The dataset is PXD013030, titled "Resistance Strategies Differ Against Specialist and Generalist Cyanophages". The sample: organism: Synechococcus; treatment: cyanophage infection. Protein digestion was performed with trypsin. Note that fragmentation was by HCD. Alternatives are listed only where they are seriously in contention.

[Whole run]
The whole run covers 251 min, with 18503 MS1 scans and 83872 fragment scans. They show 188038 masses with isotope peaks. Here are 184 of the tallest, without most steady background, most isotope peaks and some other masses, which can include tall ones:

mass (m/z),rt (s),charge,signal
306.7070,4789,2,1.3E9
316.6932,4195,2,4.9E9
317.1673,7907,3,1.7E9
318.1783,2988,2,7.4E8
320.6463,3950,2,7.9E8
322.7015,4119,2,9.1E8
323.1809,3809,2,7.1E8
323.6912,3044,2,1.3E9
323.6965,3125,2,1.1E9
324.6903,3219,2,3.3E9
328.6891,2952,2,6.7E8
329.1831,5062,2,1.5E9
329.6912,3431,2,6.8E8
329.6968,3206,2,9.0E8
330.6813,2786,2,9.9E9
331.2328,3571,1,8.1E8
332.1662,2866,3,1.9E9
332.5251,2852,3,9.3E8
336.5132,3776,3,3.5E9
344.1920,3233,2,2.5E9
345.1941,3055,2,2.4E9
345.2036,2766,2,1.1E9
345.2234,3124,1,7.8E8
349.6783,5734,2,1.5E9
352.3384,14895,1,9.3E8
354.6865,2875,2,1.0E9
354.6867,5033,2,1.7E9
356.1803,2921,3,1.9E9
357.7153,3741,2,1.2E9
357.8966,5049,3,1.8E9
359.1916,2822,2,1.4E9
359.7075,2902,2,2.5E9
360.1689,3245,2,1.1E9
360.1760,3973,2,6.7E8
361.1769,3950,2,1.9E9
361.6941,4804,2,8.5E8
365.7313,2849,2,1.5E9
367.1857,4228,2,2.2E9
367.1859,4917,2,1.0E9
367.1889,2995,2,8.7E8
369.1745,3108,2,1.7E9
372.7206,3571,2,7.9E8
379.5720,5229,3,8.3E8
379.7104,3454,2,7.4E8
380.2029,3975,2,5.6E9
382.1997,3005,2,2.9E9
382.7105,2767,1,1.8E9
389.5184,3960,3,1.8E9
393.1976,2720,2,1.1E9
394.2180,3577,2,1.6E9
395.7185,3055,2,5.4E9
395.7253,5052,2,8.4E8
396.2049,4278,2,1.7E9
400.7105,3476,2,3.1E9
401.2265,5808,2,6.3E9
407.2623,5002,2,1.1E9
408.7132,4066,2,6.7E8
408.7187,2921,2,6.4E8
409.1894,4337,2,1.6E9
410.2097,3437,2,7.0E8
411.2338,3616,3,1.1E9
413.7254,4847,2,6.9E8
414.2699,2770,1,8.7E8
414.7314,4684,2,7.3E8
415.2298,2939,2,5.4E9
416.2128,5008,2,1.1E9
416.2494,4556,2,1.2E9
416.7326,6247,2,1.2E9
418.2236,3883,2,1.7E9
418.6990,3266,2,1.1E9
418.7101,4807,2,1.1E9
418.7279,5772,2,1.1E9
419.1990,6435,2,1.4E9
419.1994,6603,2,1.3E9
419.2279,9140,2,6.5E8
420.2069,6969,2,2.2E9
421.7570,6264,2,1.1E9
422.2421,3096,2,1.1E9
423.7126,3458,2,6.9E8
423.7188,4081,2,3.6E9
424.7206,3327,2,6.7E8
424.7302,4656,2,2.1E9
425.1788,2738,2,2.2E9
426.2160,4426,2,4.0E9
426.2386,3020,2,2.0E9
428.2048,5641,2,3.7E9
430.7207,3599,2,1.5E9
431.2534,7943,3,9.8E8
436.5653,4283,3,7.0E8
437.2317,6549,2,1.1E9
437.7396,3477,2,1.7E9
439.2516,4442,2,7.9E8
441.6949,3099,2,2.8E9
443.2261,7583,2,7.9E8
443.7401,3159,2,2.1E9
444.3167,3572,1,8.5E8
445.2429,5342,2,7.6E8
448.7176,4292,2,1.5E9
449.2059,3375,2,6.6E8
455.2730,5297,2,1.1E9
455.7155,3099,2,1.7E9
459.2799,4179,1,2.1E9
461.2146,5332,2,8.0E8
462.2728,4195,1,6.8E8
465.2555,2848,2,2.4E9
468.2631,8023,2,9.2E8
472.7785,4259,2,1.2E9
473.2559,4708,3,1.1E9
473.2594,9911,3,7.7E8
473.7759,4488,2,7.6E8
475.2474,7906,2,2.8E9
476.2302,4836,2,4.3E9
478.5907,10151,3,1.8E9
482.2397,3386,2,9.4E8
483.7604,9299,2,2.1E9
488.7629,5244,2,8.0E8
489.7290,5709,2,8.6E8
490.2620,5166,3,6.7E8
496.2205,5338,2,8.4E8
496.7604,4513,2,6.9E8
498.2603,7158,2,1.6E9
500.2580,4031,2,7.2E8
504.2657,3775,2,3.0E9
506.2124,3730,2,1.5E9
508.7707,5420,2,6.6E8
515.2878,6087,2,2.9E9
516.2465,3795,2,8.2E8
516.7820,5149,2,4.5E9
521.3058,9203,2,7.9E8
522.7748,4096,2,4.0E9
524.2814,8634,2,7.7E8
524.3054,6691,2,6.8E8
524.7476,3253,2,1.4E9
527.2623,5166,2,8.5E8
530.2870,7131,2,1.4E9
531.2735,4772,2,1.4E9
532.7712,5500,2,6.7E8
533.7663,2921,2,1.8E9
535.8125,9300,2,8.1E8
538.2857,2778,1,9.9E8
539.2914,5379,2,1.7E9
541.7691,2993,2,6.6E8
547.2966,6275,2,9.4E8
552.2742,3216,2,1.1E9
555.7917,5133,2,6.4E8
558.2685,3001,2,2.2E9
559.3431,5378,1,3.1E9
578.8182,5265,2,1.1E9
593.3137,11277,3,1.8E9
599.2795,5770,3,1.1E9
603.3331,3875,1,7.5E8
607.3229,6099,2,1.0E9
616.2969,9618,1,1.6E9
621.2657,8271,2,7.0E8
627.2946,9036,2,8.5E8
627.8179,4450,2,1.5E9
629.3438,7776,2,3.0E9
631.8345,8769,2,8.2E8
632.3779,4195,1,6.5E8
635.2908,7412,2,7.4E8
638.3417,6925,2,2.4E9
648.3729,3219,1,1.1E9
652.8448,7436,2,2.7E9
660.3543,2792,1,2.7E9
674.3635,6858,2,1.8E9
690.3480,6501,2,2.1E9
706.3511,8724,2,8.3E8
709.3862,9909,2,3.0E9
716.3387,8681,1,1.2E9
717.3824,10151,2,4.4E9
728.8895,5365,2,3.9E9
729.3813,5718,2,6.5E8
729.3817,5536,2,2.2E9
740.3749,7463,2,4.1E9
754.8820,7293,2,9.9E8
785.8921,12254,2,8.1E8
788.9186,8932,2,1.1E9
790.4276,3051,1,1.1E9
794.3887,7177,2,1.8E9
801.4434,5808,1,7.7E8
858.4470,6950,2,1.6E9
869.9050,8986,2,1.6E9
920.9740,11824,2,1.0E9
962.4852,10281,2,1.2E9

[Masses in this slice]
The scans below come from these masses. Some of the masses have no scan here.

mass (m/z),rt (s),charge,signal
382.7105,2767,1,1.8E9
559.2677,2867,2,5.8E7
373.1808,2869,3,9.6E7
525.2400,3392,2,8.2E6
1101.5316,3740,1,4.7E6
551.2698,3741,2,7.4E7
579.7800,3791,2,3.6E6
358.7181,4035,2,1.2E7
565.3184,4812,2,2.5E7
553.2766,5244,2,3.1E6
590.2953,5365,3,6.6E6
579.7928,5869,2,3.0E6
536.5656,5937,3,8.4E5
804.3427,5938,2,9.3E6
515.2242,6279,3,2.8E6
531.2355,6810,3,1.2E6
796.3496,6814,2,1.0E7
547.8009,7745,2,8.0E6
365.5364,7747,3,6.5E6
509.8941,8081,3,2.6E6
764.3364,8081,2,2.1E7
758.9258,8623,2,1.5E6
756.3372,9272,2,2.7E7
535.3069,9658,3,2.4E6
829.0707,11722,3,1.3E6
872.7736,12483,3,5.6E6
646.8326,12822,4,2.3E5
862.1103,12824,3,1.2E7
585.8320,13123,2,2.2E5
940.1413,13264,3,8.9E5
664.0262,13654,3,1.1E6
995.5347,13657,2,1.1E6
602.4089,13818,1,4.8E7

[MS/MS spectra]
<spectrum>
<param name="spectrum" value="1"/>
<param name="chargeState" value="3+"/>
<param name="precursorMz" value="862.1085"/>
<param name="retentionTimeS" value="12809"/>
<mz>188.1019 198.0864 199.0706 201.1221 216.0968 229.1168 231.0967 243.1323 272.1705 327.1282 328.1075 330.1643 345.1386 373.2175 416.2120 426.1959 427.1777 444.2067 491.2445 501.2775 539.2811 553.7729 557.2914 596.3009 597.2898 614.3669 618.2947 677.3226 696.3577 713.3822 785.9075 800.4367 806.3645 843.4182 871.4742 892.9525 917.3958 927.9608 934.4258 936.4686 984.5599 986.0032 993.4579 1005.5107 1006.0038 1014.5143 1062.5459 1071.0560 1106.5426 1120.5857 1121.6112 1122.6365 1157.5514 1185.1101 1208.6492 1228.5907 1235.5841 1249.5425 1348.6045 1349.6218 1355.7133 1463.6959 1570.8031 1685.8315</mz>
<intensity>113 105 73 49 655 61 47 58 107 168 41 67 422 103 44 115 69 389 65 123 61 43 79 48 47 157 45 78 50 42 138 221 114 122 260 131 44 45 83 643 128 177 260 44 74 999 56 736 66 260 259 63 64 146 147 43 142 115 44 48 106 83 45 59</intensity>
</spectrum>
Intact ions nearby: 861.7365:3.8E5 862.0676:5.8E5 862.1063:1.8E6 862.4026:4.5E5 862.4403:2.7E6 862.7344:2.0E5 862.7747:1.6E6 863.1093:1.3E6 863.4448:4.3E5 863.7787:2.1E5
Annotated peaks: 272.1705 y2; 373.2175 y3; 501.2775 y4; 800.4367 y6; 871.4742 y7; 984.5599 y8; 1121.6112 y9; 1208.6492 y10; 1355.7133 y11; 1570.8031 y13; 785.9075 y13++; 1685.8315 y14; 843.4182 y14++; 936.4686 y16++; 1071.0560 y19++; 1120.5857 y20++; 1185.1101 y21++; 216.0968 b2; 345.1386 b3; 444.2067 b4; 557.2914 b5; 713.3822 b7; 1014.5143 b10; 1463.6959 b14; 1106.5426 b20++; 927.9608 y16-NH3++; 1005.5107 y18-H2O++; 1006.0038 y18-NH3++; 1062.5459 y19-NH3++; 198.0864 b2-H2O; 199.0706 b2-NH3; 327.1282 b3-H2O; 426.1959 b4-H2O; 427.1777 b4-NH3; 539.2811 b5-H2O; 596.3009 b6-H2O; 597.2898 b6-NH3; 696.3577 b7-NH3; 188.1019 a2; 416.2120 a4; 201.1221 internal EV-CO; 229.1168 internal EV; 231.0967 internal TE; 330.1643 internal TEV
Best hit: NTEVLGVSVDSQFSHLAWIQTPR
Conf.: 99%

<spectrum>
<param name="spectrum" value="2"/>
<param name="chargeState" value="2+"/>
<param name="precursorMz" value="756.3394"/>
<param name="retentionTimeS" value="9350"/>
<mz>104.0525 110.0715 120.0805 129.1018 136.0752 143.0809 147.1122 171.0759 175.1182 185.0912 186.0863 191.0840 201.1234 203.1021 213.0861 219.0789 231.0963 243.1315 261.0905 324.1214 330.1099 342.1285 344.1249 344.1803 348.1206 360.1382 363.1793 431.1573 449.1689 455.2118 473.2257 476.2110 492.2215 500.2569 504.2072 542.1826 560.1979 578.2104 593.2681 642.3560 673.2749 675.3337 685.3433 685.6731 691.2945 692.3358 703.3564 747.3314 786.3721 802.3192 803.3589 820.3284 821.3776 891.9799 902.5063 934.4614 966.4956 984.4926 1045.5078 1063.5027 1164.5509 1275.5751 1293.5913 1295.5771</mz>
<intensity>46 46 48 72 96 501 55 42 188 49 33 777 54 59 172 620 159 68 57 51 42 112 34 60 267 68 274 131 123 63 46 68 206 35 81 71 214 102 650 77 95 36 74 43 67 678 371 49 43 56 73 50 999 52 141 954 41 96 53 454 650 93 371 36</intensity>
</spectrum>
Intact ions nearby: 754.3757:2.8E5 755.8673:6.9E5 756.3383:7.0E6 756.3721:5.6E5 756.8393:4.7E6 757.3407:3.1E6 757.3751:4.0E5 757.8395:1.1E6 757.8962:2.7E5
Annotated peaks: 175.1182 y1; 363.1793 y3; 492.2215 y4; 593.2681 y5; 692.3358 y6; 821.3776 y7; 934.4614 y8; 1063.5027 y9; 1164.5509 y10; 1293.5913 y11; 219.0789 b2; 348.1206 b3; 449.1689 b4; 578.2104 b5; 691.2945 b6; 820.3284 b7; 1275.5751 y11-H2O; 330.1099 b3-H2O; 431.1573 b4-H2O; 560.1979 b5-H2O; 802.3192 b7-H2O; 191.0840 a2; 747.3314 precursor-H2O++; 201.1234 internal VT; 203.1021 internal ET-CO; 213.0861 internal ET-H2O; 231.0963 internal ET; 243.1315 internal EL; 261.0905 internal ME; 342.1285 internal ETE-H2O; 344.1803 internal TEL; 360.1382 internal ETE; 473.2257 internal ETEL; 104.0525 imm. M
Best hit: SMETELEVTEGMR
Conf.: 99%

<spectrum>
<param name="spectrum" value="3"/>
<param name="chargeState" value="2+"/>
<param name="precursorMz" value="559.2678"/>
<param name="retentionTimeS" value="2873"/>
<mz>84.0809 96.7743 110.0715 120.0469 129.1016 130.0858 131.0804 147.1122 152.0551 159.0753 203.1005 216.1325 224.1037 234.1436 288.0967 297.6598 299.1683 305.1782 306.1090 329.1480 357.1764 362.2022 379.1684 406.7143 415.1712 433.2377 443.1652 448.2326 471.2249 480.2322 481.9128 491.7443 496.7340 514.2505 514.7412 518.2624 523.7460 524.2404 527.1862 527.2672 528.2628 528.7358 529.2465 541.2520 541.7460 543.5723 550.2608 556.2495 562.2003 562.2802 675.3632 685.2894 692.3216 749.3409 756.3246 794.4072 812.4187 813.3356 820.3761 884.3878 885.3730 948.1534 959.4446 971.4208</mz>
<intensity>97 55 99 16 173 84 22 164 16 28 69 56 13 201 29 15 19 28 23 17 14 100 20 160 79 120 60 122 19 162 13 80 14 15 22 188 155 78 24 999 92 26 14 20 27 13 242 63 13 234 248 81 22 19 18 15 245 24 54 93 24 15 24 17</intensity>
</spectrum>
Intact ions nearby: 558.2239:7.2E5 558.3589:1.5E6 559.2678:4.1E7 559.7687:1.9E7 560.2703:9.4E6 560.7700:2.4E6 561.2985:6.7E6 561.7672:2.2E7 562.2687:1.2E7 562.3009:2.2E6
Annotated peaks: 147.1122 y1; 234.1436 y2; 305.1782 y3; 362.2022 y4; 433.2377 y5; 562.2802 y6; 675.3632 y7; 812.4187 y8; 406.7143 y8++; 959.4446 y9; 480.2322 y9++; 523.7460 y10++; 159.0753 b2; 306.1090 b3; 443.1652 b4; 556.2495 b5; 685.2894 b6; 756.3246 b7; 884.3878 b9; 971.4208 b10; 129.1016 y1-H2O; 130.0858 y1-NH3; 216.1325 y2-H2O; 794.4072 y8-H2O; 448.2326 y9-CH4SO++; 471.2249 y9-H2O++; 491.7443 y10-CH4SO++; 514.7412 y10-H2O++; 288.0967 b3-H2O; 379.1684 b4-CH4SO; 131.0804 a2; 415.1712 a4; 527.2672 precursor-CH4SO++; 550.2608 precursor-H2O++; 84.0809 imm. K-NH3; 110.0715 imm. H
Best hit: ASM[+15.9949]HLEAGASK
Conf.: 99%

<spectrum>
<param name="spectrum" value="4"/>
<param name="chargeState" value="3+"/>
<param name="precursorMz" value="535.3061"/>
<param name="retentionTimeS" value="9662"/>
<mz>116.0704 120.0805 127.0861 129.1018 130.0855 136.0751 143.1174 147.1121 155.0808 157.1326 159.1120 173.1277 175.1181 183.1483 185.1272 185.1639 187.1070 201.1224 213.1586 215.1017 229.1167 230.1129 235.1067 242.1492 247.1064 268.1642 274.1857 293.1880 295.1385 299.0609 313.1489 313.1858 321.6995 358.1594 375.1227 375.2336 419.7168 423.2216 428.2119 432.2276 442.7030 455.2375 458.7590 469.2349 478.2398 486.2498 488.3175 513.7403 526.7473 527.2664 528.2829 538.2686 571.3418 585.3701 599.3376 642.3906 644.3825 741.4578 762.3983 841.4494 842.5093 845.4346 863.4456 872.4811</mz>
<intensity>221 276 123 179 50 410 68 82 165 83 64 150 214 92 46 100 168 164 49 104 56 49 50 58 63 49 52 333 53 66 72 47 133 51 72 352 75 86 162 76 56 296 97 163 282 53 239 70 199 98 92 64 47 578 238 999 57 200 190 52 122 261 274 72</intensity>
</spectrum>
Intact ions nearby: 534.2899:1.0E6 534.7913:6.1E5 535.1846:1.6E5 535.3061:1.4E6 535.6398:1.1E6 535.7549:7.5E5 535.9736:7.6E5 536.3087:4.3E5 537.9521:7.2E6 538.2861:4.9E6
Annotated peaks: 175.1181 y1; 274.1857 y2; 375.2336 y3; 488.3175 y4; 585.3701 y5; 293.1880 y5++; 642.3906 y6; 321.6995 y6++; 741.4578 y7; 842.5093 y8; 486.2498 b4; 599.3376 b5; 762.3983 b6; 863.4456 b7; 432.2276 b7++; 313.1858 y6-NH3++; 845.4346 b7-H2O; 423.2216 b7-H2O++; 571.3418 a5; 127.0861 internal GP-CO; 155.0808 internal GP; 173.1277 internal TV-CO; 201.1224 internal TV; 229.1167 internal LD; 268.1642 internal GPI; 358.1594 internal LDE; 136.0751 imm. Y
Best hit: KLDEIYTVGPITVR
Conf.: 99%

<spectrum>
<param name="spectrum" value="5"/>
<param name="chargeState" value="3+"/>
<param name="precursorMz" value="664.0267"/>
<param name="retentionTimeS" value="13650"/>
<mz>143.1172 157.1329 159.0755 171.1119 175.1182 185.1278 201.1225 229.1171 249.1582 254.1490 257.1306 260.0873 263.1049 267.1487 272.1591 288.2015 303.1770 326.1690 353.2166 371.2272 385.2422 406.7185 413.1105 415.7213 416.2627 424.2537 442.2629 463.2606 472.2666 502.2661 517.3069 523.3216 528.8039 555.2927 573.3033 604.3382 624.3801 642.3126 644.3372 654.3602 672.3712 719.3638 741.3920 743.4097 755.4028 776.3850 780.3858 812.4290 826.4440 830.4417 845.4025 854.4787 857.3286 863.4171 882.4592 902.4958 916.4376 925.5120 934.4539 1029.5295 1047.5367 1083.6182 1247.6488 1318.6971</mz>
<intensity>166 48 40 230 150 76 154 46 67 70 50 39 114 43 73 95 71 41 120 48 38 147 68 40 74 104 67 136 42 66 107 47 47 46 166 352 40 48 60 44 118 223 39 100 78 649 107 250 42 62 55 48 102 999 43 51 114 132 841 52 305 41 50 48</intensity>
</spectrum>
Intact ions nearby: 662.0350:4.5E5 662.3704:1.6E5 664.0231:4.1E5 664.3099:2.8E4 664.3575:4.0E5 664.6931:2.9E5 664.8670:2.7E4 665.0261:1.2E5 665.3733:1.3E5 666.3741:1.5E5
Annotated peaks: 175.1182 y1; 303.1770 y2; 416.2627 y3; 517.3069 y4; 604.3382 y5; 719.3638 y6; 776.3850 y7; 863.4171 y8; 934.4539 y9; 1047.5367 y10; 1247.6488 y12; 1318.6971 y13; 171.1119 b2; 502.2661 b5; 573.3033 b6; 672.3712 b7; 743.4097 b8; 830.4417 b9; 845.4025 y8-H2O; 916.4376 y9-H2O; 1029.5295 y10-H2O; 555.2927 b6-H2O; 654.3602 b7-H2O; 812.4290 b9-H2O; 925.5120 b10-H2O; 143.1172 a2; 157.1329 internal LA-CO; 159.0755 internal AS; 185.1278 internal LA; 201.1225 internal SL; 254.1490 internal SLA-H2O; 260.0873 internal SGD; 272.1591 internal SLA; 371.2272 internal SLAV; 385.2422 internal ASLL
Best hit: VAMSLAVASLLASGDSTLQR
Conf.: 99%

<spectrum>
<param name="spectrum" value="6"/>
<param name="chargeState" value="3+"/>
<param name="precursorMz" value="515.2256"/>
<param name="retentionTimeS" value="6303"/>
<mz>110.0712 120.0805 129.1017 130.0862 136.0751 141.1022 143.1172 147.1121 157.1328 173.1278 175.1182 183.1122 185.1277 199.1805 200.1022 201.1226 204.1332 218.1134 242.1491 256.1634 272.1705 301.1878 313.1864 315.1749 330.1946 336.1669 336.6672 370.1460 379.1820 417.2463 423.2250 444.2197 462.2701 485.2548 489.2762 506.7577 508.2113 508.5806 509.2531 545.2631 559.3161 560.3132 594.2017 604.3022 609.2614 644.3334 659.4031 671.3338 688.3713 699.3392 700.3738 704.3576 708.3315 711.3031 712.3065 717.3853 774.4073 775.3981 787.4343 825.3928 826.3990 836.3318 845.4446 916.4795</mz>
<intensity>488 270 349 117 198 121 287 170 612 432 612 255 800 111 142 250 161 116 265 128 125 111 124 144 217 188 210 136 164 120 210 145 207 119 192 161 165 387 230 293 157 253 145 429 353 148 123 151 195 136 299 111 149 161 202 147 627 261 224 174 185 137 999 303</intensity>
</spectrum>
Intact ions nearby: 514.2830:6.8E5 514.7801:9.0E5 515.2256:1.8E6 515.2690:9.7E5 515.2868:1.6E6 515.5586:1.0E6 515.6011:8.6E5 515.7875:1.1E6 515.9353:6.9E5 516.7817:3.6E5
Annotated peaks: 175.1182 y1; 379.1820 y3; 508.2113 y4; 609.2614 y5; 708.3315 y6; 594.2017 b5; 836.3318 b7; 315.1749 y3-CH4SO; 444.2197 y4-CH4SO; 545.2631 y5-CH4SO; 644.3334 y6-CH4SO
Best hit: SM[+15.9949]ETELEVTEGM[+15.9949]R
Conf.: 90%
Likely also present: LAAGLDNVTR (2+), giving 185.1277 b2; 256.1634 b3; 313.1864 b4; 489.2762 y4; 604.3022 y5; 717.3853 y6; 774.4073 y7; 845.4446 y8; 916.4795 y9

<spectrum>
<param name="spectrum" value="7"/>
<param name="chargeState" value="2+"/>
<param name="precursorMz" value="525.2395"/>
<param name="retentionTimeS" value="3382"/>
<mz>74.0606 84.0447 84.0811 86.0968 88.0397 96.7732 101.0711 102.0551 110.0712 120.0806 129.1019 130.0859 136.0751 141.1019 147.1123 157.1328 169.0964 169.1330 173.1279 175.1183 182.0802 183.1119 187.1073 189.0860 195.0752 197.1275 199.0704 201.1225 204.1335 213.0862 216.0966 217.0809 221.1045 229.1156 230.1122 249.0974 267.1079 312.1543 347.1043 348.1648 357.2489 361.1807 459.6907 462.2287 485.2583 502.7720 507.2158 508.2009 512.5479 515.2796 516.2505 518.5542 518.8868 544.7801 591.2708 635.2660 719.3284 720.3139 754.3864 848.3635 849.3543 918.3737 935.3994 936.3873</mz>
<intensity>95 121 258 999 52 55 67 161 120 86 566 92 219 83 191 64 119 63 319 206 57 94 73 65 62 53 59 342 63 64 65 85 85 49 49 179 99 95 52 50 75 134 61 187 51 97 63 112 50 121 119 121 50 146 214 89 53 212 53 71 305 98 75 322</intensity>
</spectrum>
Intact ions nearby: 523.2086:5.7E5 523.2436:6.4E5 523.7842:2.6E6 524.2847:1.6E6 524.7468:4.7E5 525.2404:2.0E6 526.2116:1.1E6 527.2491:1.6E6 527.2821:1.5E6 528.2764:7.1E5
Annotated peaks: 175.1183 y1; 361.1807 y3; 462.2287 y4; 591.2708 y5; 720.3139 y6; 849.3543 y7; 936.3873 y8; 201.1225 b2; 918.3737 y8-H2O; 459.6907 y8-H2O++; 183.1119 b2-H2O; 312.1543 b3-H2O; 173.1279 a2; 189.0860 internal SE-CO; 199.0704 internal SE-H2O; 217.0809 internal SE; 74.0606 imm. T; 84.0447 imm. E-H2O; 86.0968 imm. L/I; 102.0551 imm. E
Best hit: LSEQ[+0.9840]ETGER
Conf.: 99%

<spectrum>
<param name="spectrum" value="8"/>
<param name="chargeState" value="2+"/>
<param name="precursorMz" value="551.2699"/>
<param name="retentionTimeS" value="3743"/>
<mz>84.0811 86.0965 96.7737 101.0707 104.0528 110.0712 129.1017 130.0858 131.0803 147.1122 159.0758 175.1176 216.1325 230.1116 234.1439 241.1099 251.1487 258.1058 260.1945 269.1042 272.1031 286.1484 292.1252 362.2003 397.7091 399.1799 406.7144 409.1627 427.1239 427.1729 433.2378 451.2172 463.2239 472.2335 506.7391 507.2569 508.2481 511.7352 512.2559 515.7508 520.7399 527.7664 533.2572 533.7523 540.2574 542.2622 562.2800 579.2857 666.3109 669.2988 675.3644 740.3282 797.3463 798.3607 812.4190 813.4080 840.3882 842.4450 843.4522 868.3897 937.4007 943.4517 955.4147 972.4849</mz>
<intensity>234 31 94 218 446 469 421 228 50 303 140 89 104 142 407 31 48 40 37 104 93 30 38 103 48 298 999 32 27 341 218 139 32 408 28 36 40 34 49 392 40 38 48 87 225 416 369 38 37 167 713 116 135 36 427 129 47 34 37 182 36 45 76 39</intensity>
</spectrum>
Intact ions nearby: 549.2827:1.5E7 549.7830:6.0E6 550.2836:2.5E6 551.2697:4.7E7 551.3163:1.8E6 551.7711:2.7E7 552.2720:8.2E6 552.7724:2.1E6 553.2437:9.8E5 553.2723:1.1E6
Relative to scan 3, the neutral mass is about 16.00 Da lighter. Recurring here: scan 3's y1, y2, y4, y5, y6, y7, y8 and y8++. Moved by the same mass: scan 3's b4 to 427.1729, b5 to 540.2574, b6 to 669.2988, b7 to 740.3282, b9 to 868.3897.
Annotated peaks: 147.1122 y1; 234.1439 y2; 362.2003 y4; 433.2378 y5; 562.2800 y6; 675.3644 y7; 812.4190 y8; 406.7144 y8++; 943.4517 y9; 472.2335 y9++; 515.7508 y10++; 159.0758 b2; 427.1729 b4; 540.2574 b5; 669.2988 b6; 740.3282 b7; 797.3463 b8; 399.1799 b8++; 868.3897 b9; 955.4147 b10; 129.1017 y1-H2O; 130.0858 y1-NH3; 216.1325 y2-H2O; 397.7091 y8-H2O++; 463.2239 y9-H2O++; 506.7391 y10-H2O++; 272.1031 b3-H2O; 409.1627 b4-H2O; 937.4007 b10-H2O; 131.0803 a2; 542.2622 precursor-H2O++; 241.1099 internal MH-CO; 251.1487 internal HL; 258.1058 internal EAG; 269.1042 internal MH; 84.0811 imm. K-NH3; 86.0965 imm. L/I; 104.0528 imm. M; 110.0712 imm. H
Best hit: ASMHLEAGASK
Conf.: 99%

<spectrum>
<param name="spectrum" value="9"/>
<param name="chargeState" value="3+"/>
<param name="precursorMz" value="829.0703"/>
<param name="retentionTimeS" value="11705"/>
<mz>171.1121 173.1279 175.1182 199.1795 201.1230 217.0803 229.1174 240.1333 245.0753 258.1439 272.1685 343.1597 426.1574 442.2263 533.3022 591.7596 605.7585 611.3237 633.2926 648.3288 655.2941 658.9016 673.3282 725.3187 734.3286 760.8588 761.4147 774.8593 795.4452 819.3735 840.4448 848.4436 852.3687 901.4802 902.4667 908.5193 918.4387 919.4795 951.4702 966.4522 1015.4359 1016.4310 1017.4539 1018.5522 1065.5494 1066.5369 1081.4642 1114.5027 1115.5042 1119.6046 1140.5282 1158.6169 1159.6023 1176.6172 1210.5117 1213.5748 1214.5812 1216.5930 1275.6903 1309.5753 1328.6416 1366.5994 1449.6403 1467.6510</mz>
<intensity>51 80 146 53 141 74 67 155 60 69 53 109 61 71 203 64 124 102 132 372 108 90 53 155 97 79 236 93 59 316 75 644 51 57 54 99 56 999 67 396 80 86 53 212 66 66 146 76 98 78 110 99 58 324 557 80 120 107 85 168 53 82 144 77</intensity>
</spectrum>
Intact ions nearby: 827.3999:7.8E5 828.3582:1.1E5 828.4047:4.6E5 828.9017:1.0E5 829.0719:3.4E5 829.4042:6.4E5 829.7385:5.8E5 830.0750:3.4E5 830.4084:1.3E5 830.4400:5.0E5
Annotated peaks: 175.1182 y1; 533.3022 y5; 648.3288 y6; 761.4147 y7; 848.4436 y8; 919.4795 y9; 1018.5522 y10; 1119.6046 y11; 1176.6172 y12; 1275.6903 y13; 633.2926 b5; 819.3735 b6; 966.4522 b7; 1081.4642 b8; 1210.5117 b9; 605.7585 b9++; 1309.5753 b10; 655.2941 b10++; 1366.5994 b11; 1467.6510 b12; 734.3286 b12++; 901.4802 y9-H2O; 1158.6169 y12-H2O; 1159.6023 y12-NH3; 918.4387 y17-NH3++; 1449.6403 b12-H2O; 725.3187 b12-H2O++; 774.8593 b13-H2O++; 171.1121 internal VA; 173.1279 internal TV-CO; 201.1230 internal TV; 217.0803 internal ES; 229.1174 internal EV; 240.1333 internal VGT-H2O; 245.0753 internal N[+0.9840]E; 258.1439 internal VGT
Best hit: RPESYWFN[+0.9840]EVGTVASIDTSGIR
Conf.: 99%

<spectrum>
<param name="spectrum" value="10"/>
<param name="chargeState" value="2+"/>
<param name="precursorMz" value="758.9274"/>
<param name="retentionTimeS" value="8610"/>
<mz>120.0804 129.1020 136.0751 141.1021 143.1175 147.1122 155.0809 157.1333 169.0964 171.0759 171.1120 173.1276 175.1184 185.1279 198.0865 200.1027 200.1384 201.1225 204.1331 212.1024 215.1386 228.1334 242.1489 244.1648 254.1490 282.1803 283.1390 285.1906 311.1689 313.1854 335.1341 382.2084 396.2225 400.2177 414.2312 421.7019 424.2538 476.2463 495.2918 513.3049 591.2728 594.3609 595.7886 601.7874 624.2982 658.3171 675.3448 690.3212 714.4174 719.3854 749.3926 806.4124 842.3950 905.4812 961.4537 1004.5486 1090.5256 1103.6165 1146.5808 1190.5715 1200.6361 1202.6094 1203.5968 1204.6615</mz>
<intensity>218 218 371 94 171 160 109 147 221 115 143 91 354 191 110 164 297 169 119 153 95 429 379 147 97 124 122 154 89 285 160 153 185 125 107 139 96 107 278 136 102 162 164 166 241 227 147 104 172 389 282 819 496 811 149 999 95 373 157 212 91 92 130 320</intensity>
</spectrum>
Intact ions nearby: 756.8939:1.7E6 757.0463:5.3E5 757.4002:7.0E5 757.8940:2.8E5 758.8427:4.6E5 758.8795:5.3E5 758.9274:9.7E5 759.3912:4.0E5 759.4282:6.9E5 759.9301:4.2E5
Annotated peaks: 175.1184 y1; 719.3854 y7; 806.4124 y8; 905.4812 y9; 1004.5486 y10; 1103.6165 y11; 1204.6615 y12; 185.1279 b2; 242.1489 b3; 313.1854 b4; 414.2312 b5; 513.3049 b6; 396.2225 b5-H2O; 495.2918 b6-H2O; 594.3609 b7-H2O; 157.1333 a2; 285.1906 a4; 143.1175 internal VA-CO; 171.1120 internal VA; 173.1276 internal TV-CO; 200.1027 internal AGA; 201.1225 internal TV; 228.1334 internal VAG; 136.0751 imm. Y
Best hit: LAGATVVVSPYVAGGR
Conf.: 99%

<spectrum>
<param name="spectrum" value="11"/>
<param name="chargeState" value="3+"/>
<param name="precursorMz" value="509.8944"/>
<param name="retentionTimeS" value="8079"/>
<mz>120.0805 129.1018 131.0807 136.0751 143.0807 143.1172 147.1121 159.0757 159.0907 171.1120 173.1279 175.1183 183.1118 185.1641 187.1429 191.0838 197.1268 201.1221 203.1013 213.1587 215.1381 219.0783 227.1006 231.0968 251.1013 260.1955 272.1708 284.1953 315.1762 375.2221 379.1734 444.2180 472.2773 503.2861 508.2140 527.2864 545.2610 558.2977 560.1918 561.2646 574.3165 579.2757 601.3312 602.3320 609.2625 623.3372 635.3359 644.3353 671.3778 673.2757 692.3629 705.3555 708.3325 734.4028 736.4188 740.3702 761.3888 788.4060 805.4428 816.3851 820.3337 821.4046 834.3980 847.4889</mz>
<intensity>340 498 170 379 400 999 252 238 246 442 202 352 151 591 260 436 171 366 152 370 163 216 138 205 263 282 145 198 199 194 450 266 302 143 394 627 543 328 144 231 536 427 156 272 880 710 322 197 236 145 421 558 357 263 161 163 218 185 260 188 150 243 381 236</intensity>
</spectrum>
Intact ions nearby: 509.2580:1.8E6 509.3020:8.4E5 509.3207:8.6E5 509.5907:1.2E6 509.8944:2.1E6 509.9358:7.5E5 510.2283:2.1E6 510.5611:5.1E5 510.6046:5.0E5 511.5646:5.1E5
Compared with scan 6, this peptide measures about 15.99 Da lighter. Shared peaks include scan 6's y1, y3, y4, y5 and y6. Moved by the same mass: scan 6's b7 to 820.3337.
Annotated peaks: 175.1183 y1; 379.1734 y3; 508.2140 y4; 609.2625 y5; 708.3325 y6; 219.0783 b2; 820.3337 b7; 315.1762 y3-CH4SO; 444.2180 y4-CH4SO; 545.2610 y5-CH4SO; 644.3353 y6-CH4SO; 673.2757 b6-H2O; 191.0838 a2
Best hit: SMETELEVTEGM[+15.9949]R
Conf.: 99%

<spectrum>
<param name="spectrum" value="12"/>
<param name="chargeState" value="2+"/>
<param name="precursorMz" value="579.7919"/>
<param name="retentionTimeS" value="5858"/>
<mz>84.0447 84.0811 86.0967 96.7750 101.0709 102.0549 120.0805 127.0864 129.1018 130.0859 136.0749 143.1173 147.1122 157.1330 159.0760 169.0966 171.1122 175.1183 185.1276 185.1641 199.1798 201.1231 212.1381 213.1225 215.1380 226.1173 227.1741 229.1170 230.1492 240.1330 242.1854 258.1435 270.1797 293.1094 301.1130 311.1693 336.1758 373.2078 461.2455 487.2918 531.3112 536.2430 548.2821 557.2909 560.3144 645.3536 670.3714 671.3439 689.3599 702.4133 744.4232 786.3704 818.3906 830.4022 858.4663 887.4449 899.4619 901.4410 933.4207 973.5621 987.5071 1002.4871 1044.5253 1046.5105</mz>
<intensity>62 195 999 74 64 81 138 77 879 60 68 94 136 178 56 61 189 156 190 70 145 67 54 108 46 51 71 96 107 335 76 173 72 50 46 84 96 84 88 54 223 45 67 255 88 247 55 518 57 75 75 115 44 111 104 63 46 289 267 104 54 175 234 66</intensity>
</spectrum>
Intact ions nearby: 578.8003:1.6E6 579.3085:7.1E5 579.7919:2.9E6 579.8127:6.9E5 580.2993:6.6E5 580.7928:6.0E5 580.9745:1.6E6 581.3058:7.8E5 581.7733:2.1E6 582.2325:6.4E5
Annotated peaks: 147.1122 y1; 373.2078 y3; 557.2909 y5; 670.3714 y6; 830.4022 y7; 901.4410 y8; 1002.4871 y9; 258.1435 b2; 786.3704 b7; 130.0859 y1-NH3; 240.1330 b2-H2O; 311.1693 b3-H2O; 129.1018 a1; 230.1492 a2; 84.0447 imm. E-H2O; 84.0811 imm. K-NH3; 86.0967 imm. L/I; 102.0549 imm. E
Best hit: [+57.0215]-VTAC[+57.0215]IPSPEK
Conf.: 80%

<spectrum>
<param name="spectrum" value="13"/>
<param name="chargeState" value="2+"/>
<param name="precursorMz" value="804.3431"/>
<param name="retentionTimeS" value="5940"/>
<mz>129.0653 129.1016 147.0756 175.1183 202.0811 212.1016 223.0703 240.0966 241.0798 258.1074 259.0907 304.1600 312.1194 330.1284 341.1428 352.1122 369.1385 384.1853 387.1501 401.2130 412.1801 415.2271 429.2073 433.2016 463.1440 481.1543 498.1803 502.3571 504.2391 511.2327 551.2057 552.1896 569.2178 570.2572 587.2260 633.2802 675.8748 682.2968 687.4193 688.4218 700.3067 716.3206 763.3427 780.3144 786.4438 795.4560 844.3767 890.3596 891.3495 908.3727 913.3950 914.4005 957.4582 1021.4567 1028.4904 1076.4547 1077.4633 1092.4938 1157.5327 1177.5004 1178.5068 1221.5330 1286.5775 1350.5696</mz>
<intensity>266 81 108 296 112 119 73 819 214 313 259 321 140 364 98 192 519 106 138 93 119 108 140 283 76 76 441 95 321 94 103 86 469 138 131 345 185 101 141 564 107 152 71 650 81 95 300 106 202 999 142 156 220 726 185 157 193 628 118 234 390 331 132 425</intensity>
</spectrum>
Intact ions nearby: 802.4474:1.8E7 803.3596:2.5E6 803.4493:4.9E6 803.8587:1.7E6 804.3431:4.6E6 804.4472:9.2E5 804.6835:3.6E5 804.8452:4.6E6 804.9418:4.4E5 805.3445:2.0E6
Annotated peaks: 175.1183 y1; 304.1600 y2; 433.2016 y3; 504.2391 y4; 633.2802 y5; 780.3144 y6; 908.3727 y7; 1021.4567 y8; 511.2327 y8++; 1092.4938 y9; 1221.5330 y10; 1350.5696 y11; 258.1074 b2; 387.1501 b3; 587.2260 b5; 700.3067 b6; 716.3206 y6-CH4SO; 844.3767 y7-CH4SO; 890.3596 y7-H2O; 891.3495 y7-NH3; 957.4582 y8-CH4SO; 1028.4904 y9-CH4SO; 1157.5327 y10-CH4SO; 1286.5775 y11-CH4SO; 240.0966 b2-H2O; 241.0798 b2-NH3; 369.1385 b3-H2O; 498.1803 b4-H2O; 569.2178 b5-H2O; 682.2968 b6-H2O; 259.0907 internal EE; 312.1194 internal EEA-H2O; 330.1284 internal EEA
Best hit: EQEEALQM[+15.9949]EAEER
Conf.: 99%

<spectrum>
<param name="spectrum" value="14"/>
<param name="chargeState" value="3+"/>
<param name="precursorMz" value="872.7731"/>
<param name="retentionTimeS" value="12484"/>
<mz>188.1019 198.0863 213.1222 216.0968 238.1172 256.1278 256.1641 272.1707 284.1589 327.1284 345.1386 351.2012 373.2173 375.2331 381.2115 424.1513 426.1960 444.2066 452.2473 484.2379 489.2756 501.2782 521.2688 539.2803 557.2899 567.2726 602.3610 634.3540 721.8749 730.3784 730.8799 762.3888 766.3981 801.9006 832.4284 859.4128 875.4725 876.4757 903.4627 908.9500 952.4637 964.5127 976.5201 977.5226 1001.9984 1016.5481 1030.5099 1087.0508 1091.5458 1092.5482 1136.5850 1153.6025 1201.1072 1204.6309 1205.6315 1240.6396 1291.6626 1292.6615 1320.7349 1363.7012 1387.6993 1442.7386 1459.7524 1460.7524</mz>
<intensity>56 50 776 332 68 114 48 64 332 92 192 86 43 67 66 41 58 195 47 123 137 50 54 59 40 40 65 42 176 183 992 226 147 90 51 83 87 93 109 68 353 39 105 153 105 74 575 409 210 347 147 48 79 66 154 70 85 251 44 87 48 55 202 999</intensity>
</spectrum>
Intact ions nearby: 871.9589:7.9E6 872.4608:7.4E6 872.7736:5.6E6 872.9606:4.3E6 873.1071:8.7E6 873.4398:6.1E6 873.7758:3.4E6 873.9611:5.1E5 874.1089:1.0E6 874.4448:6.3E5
Relative to scan 1, the neutral mass is about 31.99 Da heavier. Recurring here: that scan's b2, b3, b4, b5, y2, y3 and y4. Moved by the same mass: scan 1's y6 to 832.4284, y7 to 903.4627, y8 to 1016.5481, y9 to 1153.6025, y10 to 1240.6396.
Annotated peaks: 272.1707 y2; 373.2173 y3; 501.2782 y4; 832.4284 y6; 903.4627 y7; 1016.5481 y8; 1153.6025 y9; 1240.6396 y10; 1387.6993 y11; 801.9006 y13++; 859.4128 y14++; 908.9500 y15++; 952.4637 y16++; 1030.5099 y18++; 1087.0508 y19++; 1136.5850 y20++; 1201.1072 y21++; 216.0968 b2; 345.1386 b3; 444.2066 b4; 557.2899 b5; 198.0863 b2-H2O; 327.1284 b3-H2O; 426.1960 b4-H2O; 539.2803 b5-H2O; 188.1019 a2
Best hit: NTEVLGVSVDSQFSHLAW[+31.9898]IQTPR
Conf.: 90%

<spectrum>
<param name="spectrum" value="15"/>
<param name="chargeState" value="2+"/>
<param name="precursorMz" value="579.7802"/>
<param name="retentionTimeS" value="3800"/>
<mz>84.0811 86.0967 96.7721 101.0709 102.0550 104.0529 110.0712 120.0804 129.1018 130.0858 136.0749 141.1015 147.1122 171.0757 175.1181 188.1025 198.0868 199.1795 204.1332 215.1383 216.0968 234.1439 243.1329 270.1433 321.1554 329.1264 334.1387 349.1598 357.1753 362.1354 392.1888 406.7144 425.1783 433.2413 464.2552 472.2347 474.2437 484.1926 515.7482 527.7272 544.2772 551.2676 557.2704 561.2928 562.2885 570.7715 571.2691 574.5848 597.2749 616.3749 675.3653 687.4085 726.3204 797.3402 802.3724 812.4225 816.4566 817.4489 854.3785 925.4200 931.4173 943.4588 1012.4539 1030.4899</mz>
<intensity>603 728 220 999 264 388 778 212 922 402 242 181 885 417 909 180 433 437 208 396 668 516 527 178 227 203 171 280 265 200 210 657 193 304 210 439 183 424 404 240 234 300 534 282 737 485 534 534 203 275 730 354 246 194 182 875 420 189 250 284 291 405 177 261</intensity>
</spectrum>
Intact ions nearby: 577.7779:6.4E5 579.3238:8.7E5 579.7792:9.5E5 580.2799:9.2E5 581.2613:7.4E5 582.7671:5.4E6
Compared with scan 8, this peptide measures about 57.02 Da heavier. Recurring here: scan 8's y5, y6, y7, y8, y8++, y9, y9++ and y10++. Moved by the same mass: scan 8's b2 to 216.0968, b4 to 484.1926, b5 to 597.2749, b6 to 726.3204, b8 to 854.3785.
Annotated peaks: 147.1122 y1; 234.1439 y2; 433.2413 y5; 562.2885 y6; 675.3653 y7; 812.4225 y8; 406.7144 y8++; 943.4588 y9; 472.2347 y9++; 1030.4899 y10; 515.7482 y10++; 216.0968 b2; 484.1926 b4; 597.2749 b5; 726.3204 b6; 854.3785 b8; 925.4200 b9; 1012.4539 b10; 129.1018 y1-H2O; 130.0858 y1-NH3; 544.2772 y6-H2O; 198.0868 b2-H2O; 329.1264 b3-H2O; 101.0709 a1; 188.1025 a2; 570.7715 precursor-H2O++; 571.2691 precursor-NH3++; 215.1383 internal LE-CO; 243.1329 internal LE; 84.0811 imm. K-NH3; 86.0967 imm. L/I; 102.0550 imm. E; 104.0529 imm. M; 110.0712 imm. H
Best hit: [+57.0215]-ASMHLEAGASK
Conf.: 90%

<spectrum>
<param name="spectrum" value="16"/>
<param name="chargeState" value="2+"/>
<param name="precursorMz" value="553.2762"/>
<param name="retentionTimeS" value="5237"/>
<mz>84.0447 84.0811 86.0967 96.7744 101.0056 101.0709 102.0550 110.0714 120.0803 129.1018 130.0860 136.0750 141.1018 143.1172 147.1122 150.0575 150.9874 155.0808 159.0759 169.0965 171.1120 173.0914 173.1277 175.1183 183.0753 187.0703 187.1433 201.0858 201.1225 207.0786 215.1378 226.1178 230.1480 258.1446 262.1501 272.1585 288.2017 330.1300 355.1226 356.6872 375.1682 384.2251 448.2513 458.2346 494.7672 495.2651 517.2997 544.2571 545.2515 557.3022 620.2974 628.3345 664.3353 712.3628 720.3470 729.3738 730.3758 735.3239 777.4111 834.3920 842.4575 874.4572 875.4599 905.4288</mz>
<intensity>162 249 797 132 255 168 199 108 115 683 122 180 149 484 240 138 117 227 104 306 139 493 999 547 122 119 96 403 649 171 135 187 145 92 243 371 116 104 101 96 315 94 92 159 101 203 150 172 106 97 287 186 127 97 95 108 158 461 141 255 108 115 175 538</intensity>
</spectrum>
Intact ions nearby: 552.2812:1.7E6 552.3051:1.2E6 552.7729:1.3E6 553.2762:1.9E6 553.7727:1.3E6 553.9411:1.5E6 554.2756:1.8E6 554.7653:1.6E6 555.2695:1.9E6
Annotated peaks: 175.1183 y1; 262.1501 y2; 448.2513 y4; 620.2974 y6; 735.3239 y7; 834.3920 y8; 905.4288 y9; 201.1225 b2; 272.1585 b3; 173.1277 a2; 86.0967 imm. L/I
Best hit: SLAVDGDSVSR
Conf.: 99%
Likely also present: AEELM[+15.9949]AAVEK (2+), giving 147.1122 y1; 201.0858 b2; 330.1300 b3; 517.2997 y5; 664.3353 y6; 777.4111 y7

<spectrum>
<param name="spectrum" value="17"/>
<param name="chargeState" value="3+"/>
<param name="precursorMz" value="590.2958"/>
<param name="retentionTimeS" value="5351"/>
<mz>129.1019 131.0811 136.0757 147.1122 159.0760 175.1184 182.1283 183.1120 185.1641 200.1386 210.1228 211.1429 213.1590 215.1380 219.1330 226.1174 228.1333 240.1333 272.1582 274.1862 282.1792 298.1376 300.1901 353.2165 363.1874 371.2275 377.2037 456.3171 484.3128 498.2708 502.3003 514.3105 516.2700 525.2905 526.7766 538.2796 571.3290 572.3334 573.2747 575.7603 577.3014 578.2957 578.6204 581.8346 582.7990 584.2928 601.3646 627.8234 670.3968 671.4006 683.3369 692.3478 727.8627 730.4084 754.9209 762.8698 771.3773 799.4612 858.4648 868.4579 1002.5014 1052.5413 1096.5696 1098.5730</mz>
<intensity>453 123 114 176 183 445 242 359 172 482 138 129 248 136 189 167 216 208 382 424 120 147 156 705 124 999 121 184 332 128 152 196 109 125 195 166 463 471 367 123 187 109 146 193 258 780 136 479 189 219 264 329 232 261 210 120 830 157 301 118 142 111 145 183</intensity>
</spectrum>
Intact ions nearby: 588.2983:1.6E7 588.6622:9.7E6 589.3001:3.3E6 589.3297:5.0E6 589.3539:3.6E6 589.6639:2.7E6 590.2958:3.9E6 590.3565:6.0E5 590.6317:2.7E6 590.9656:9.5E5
Annotated peaks: 175.1184 y1; 274.1862 y2; 502.3003 y4; 601.3646 y5; 730.4084 y6; 858.4648 y7; 498.2708 y8++; 1052.5413 y9; 526.7766 y9++; 577.3014 y10++; 627.8234 y11++; 692.3478 y12++; 727.8627 y13++; 771.3773 y14++; 228.1333 b2; 683.3369 y12-H2O++; 762.8698 y14-NH3++; 210.1228 b2-H2O; 298.1376 b3-NH3; 575.7603 b11-H2O++; 200.1386 a2; 584.2928 precursor-H2O+++
Best hit: QVSAETTGHQEVVEVR
Conf.: 99%

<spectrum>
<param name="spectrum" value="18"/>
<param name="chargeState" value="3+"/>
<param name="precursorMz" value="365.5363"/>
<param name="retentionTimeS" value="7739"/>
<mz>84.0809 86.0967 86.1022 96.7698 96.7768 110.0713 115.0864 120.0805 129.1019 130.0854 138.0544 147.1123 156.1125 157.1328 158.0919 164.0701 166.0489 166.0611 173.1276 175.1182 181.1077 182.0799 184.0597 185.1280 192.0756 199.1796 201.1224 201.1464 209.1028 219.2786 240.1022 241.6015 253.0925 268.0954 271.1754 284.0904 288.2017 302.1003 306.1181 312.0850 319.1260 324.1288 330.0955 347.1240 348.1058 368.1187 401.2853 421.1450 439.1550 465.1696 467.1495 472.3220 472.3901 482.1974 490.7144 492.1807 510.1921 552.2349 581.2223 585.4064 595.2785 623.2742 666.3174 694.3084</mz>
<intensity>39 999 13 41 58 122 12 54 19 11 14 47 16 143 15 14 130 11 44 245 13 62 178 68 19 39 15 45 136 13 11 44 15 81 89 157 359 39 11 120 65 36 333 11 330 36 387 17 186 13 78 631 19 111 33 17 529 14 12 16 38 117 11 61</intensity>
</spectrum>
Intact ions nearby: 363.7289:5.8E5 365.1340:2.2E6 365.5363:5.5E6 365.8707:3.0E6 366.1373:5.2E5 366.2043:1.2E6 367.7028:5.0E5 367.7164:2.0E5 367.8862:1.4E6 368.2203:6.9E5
Annotated peaks: 175.1182 y1; 288.2017 y2; 401.2853 y3; 201.1464 y3++; 472.3220 y4; 585.4064 y5; 209.1028 b2; 324.1288 b3; 439.1550 b4; 510.1921 b5; 623.2742 b6; 694.3084 b7; 158.0919 y1-NH3; 271.1754 y2-NH3; 306.1181 b3-H2O; 421.1450 b4-H2O; 492.1807 b5-H2O; 181.1077 a2; 482.1974 a5; 595.2785 a6; 666.3174 a7; 157.1328 internal AL-CO; 185.1280 internal AL; 253.0925 internal HD; 368.1187 internal HDD; 86.0967 imm. L/I; 110.0713 imm. H
Best hit: AHDDALAILR
Conf.: 99%

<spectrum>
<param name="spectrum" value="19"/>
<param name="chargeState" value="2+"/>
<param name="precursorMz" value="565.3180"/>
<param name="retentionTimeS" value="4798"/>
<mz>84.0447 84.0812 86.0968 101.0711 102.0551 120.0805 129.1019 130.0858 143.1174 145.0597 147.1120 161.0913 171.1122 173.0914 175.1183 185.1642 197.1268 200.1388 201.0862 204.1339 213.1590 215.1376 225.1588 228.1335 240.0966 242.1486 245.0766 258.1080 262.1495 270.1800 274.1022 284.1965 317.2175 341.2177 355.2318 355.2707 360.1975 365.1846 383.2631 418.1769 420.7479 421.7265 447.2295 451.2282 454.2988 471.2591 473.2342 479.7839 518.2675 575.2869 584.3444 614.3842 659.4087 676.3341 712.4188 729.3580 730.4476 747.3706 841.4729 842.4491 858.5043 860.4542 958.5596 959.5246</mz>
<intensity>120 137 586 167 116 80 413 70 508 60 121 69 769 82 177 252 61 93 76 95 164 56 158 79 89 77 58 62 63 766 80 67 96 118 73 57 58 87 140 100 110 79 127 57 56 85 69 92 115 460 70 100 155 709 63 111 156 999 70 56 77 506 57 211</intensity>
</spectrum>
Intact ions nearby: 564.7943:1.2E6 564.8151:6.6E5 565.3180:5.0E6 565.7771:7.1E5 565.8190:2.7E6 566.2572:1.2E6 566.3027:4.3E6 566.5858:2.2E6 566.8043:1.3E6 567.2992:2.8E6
Annotated peaks: 175.1183 y1; 360.1975 y3; 447.2295 y4; 518.2675 y5; 575.2869 y6; 676.3341 y7; 747.3706 y8; 860.4542 y9; 959.5246 y10; 171.1122 b2; 270.1800 b3; 383.2631 b4; 454.2988 b5; 841.4729 b10; 729.3580 y8-H2O; 365.1846 y8-H2O++; 842.4491 y9-H2O; 421.7265 y9-H2O++; 471.2591 y10-H2O++; 143.1174 a2; 355.2707 a4; 173.0914 internal AT; 185.1642 internal VI-CO; 213.1590 internal VI; 284.1965 internal VIA; 86.0968 imm. L/I
Best hit: AVVIATGASANR
Conf.: 99%

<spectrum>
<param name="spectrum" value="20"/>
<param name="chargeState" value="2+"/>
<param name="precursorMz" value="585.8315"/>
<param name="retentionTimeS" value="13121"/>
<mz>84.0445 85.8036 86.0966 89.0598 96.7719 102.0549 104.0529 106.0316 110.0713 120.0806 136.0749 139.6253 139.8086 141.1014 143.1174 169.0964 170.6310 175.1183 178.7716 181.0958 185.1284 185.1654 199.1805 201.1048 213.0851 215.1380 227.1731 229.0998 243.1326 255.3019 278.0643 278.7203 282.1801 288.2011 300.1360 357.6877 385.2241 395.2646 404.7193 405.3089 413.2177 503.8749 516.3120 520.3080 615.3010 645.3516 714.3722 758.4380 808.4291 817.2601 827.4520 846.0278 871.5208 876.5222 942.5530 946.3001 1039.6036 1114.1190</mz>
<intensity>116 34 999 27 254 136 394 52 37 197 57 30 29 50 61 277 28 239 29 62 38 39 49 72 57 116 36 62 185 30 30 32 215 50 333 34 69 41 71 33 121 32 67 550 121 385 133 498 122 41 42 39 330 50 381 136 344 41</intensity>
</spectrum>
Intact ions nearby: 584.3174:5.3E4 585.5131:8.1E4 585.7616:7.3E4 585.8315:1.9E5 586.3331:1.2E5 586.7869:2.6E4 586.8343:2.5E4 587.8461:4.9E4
Annotated peaks: 175.1183 y1; 516.3120 y4; 645.3516 y5; 758.4380 y6; 871.5208 y7; 942.5530 y8; 1039.6036 y9; 520.3080 y9++; 229.0998 b2; 300.1360 b3; 413.2177 b4; 201.1048 a2; 385.2241 a4; 141.1014 internal PA-CO; 169.0964 internal PA; 185.1284 internal AL; 199.1805 internal LL-CO; 215.1380 internal LE-CO; 227.1731 internal LL; 243.1326 internal LE; 282.1801 internal PAL; 395.2646 internal PALL; 84.0445 imm. E-H2O; 86.0966 imm. L/I; 102.0549 imm. E; 104.0529 imm. M
Best hit: MPALLEVLER
Conf.: 99%

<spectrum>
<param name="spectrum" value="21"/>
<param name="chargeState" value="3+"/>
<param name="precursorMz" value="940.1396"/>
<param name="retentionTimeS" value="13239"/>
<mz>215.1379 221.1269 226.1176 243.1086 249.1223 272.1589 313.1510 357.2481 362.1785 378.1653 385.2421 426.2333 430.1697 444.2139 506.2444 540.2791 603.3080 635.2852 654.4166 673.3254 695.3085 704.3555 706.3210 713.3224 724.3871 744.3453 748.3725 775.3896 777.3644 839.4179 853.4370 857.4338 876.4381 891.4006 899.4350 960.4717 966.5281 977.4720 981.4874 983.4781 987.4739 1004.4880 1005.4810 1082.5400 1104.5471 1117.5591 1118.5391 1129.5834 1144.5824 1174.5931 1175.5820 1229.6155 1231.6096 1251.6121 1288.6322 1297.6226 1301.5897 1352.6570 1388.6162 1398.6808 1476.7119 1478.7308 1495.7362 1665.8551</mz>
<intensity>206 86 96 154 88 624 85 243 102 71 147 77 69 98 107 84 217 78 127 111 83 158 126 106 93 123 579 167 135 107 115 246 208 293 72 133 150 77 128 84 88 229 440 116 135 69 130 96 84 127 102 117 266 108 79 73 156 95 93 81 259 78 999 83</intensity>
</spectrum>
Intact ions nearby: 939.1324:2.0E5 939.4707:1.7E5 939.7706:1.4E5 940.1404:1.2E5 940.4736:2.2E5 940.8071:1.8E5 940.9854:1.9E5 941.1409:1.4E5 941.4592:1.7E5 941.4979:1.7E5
Annotated peaks: 506.2444 y4; 635.2852 y5; 706.3210 y6; 777.3644 y7; 891.4006 y8; 1004.4880 y9; 1117.5591 y10; 1174.5931 y11; 1231.6096 y12; 1476.7119 y15; 981.4874 y19++; 744.3453 b8; 857.4338 b9; 1082.5400 b11; 1229.6155 b12; 313.1510 b4-H2O; 426.2333 b5-H2O; 839.4179 b9-H2O; 272.1589 internal SAL
Best hit: TASALN[+0.9840]GQLPQFIGSTGGLLNAAETEEK
Conf.: 85%
Alternatives: TASALNGQ[+0.9840]LPQFIGSTGGLLNAAETEEK, probability 10%

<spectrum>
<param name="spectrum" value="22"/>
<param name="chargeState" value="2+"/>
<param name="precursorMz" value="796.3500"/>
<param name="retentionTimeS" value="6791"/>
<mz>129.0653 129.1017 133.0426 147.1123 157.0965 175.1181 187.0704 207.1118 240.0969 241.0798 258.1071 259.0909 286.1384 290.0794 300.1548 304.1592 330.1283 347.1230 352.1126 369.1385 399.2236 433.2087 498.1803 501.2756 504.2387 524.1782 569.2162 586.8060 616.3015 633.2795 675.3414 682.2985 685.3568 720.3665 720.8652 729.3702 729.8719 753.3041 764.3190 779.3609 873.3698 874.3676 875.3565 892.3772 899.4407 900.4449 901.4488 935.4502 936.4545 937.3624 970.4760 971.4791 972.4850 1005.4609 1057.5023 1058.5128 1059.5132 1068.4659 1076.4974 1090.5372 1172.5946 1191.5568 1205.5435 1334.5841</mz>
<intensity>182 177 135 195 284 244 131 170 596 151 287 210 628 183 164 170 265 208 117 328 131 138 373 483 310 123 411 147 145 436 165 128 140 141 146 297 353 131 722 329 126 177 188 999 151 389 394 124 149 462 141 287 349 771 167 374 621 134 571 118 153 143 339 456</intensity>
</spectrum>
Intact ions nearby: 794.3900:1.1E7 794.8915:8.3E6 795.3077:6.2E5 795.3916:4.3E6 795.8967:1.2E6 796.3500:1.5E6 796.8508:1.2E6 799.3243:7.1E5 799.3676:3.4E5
Compared with scan 13, this peptide measures about 15.99 Da lighter. Shared peaks include that scan's b2, y1, y2, y4 and y5. Shifted by that mass: scan 13's y6 to 764.3190, y7 to 892.3772, y8 to 1005.4609, y9 to 1076.4974, y10 to 1205.5435.
Annotated peaks: 175.1181 y1; 304.1592 y2; 504.2387 y4; 633.2795 y5; 764.3190 y6; 892.3772 y7; 1005.4609 y8; 1076.4974 y9; 1205.5435 y10; 1334.5841 y11; 258.1071 b2; 874.3676 y7-H2O; 875.3565 y7-NH3; 240.0969 b2-H2O; 241.0798 b2-NH3; 369.1385 b3-H2O; 498.1803 b4-H2O; 569.2162 b5-H2O; 682.2985 b6-H2O; 259.0909 internal EE; 330.1283 internal EEA
Best hit: EQEEALQMEAEER
Conf.: 99%

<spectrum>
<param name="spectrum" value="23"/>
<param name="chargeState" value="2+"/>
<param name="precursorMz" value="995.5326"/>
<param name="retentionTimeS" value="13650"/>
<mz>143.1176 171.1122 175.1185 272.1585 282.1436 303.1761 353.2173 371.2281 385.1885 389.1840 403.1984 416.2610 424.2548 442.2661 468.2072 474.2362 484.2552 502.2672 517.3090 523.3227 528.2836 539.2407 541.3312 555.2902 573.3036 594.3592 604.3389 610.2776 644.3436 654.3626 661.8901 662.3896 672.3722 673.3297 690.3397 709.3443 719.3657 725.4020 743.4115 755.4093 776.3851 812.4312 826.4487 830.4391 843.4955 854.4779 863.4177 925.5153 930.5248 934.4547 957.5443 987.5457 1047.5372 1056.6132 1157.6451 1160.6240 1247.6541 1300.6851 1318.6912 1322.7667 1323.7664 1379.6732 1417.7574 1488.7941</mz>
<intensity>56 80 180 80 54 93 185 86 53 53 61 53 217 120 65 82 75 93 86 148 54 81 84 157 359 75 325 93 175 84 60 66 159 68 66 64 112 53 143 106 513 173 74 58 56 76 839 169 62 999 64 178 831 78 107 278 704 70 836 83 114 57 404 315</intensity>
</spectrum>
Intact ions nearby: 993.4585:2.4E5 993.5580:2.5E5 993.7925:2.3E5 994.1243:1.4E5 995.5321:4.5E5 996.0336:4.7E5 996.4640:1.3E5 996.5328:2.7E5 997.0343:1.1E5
The same neutral mass as scan 5, in a different charge state and at about the same time. The peaks in common include that scan's y5, y6, y7, y8, y9, y10, y12 and y13.
Annotated peaks: 175.1185 y1; 303.1761 y2; 416.2610 y3; 517.3090 y4; 604.3389 y5; 719.3657 y6; 776.3851 y7; 863.4177 y8; 934.4547 y9; 1047.5372 y10; 1160.6240 y11; 1247.6541 y12; 1318.6912 y13; 1417.7574 y14; 1488.7941 y15; 171.1122 b2; 389.1840 b4; 502.2672 b5; 573.3036 b6; 672.3722 b7; 743.4115 b8; 830.4391 b9; 1056.6132 b11; 1300.6851 y13-H2O; 484.2552 b5-H2O; 555.2902 b6-H2O; 654.3626 b7-H2O; 725.4020 b8-H2O; 812.4312 b9-H2O; 925.5153 b10-H2O; 143.1176 a2; 272.1585 internal SLA; 371.2281 internal SLAV; 403.1984 internal AMSL
Best hit: VAMSLAVASLLASGDSTLQR
Conf.: 99%

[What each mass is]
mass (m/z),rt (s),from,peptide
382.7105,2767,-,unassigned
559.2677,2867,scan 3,ASM[+15.9949]HLEAGASK
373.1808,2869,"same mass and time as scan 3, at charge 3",ASM[+15.9949]HLEAGASK
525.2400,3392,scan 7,LSEQ[+0.9840]ETGER
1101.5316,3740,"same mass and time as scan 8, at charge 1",ASMHLEAGASK
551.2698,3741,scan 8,ASMHLEAGASK
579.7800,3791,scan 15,[+57.0215]-ASMHLEAGASK
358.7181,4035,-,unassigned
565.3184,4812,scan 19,AVVIATGASANR
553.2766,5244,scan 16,SLAVDGDSVSR
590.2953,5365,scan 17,QVSAETTGHQEVVEVR
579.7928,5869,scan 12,[+57.0215]-VTAC[+57.0215]IPSPEK (uncertain)
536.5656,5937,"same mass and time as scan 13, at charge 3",EQEEALQM[+15.9949]EAEER
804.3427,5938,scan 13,EQEEALQM[+15.9949]EAEER
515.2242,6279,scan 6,SM[+15.9949]ETELEVTEGM[+15.9949]R
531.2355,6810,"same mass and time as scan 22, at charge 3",EQEEALQMEAEER
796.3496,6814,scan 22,EQEEALQMEAEER
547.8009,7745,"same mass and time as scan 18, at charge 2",AHDDALAILR
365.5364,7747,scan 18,AHDDALAILR
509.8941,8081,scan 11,SMETELEVTEGM[+15.9949]R
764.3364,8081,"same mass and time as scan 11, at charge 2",SMETELEVTEGM[+15.9949]R
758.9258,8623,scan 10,LAGATVVVSPYVAGGR
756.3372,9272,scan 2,SMETELEVTEGMR
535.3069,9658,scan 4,KLDEIYTVGPITVR
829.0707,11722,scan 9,RPESYWFN[+0.9840]EVGTVASIDTSGIR
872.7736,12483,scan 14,NTEVLGVSVDSQFSHLAW[+31.9898]IQTPR
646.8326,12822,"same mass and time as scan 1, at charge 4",NTEVLGVSVDSQFSHLAWIQTPR
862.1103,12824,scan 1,NTEVLGVSVDSQFSHLAWIQTPR
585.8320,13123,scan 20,MPALLEVLER
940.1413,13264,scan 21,TASALN[+0.9840]GQLPQFIGSTGGLLNAAETEEK (site uncertain)
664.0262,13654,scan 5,VAMSLAVASLLASGDSTLQR
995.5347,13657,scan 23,VAMSLAVASLLASGDSTLQR
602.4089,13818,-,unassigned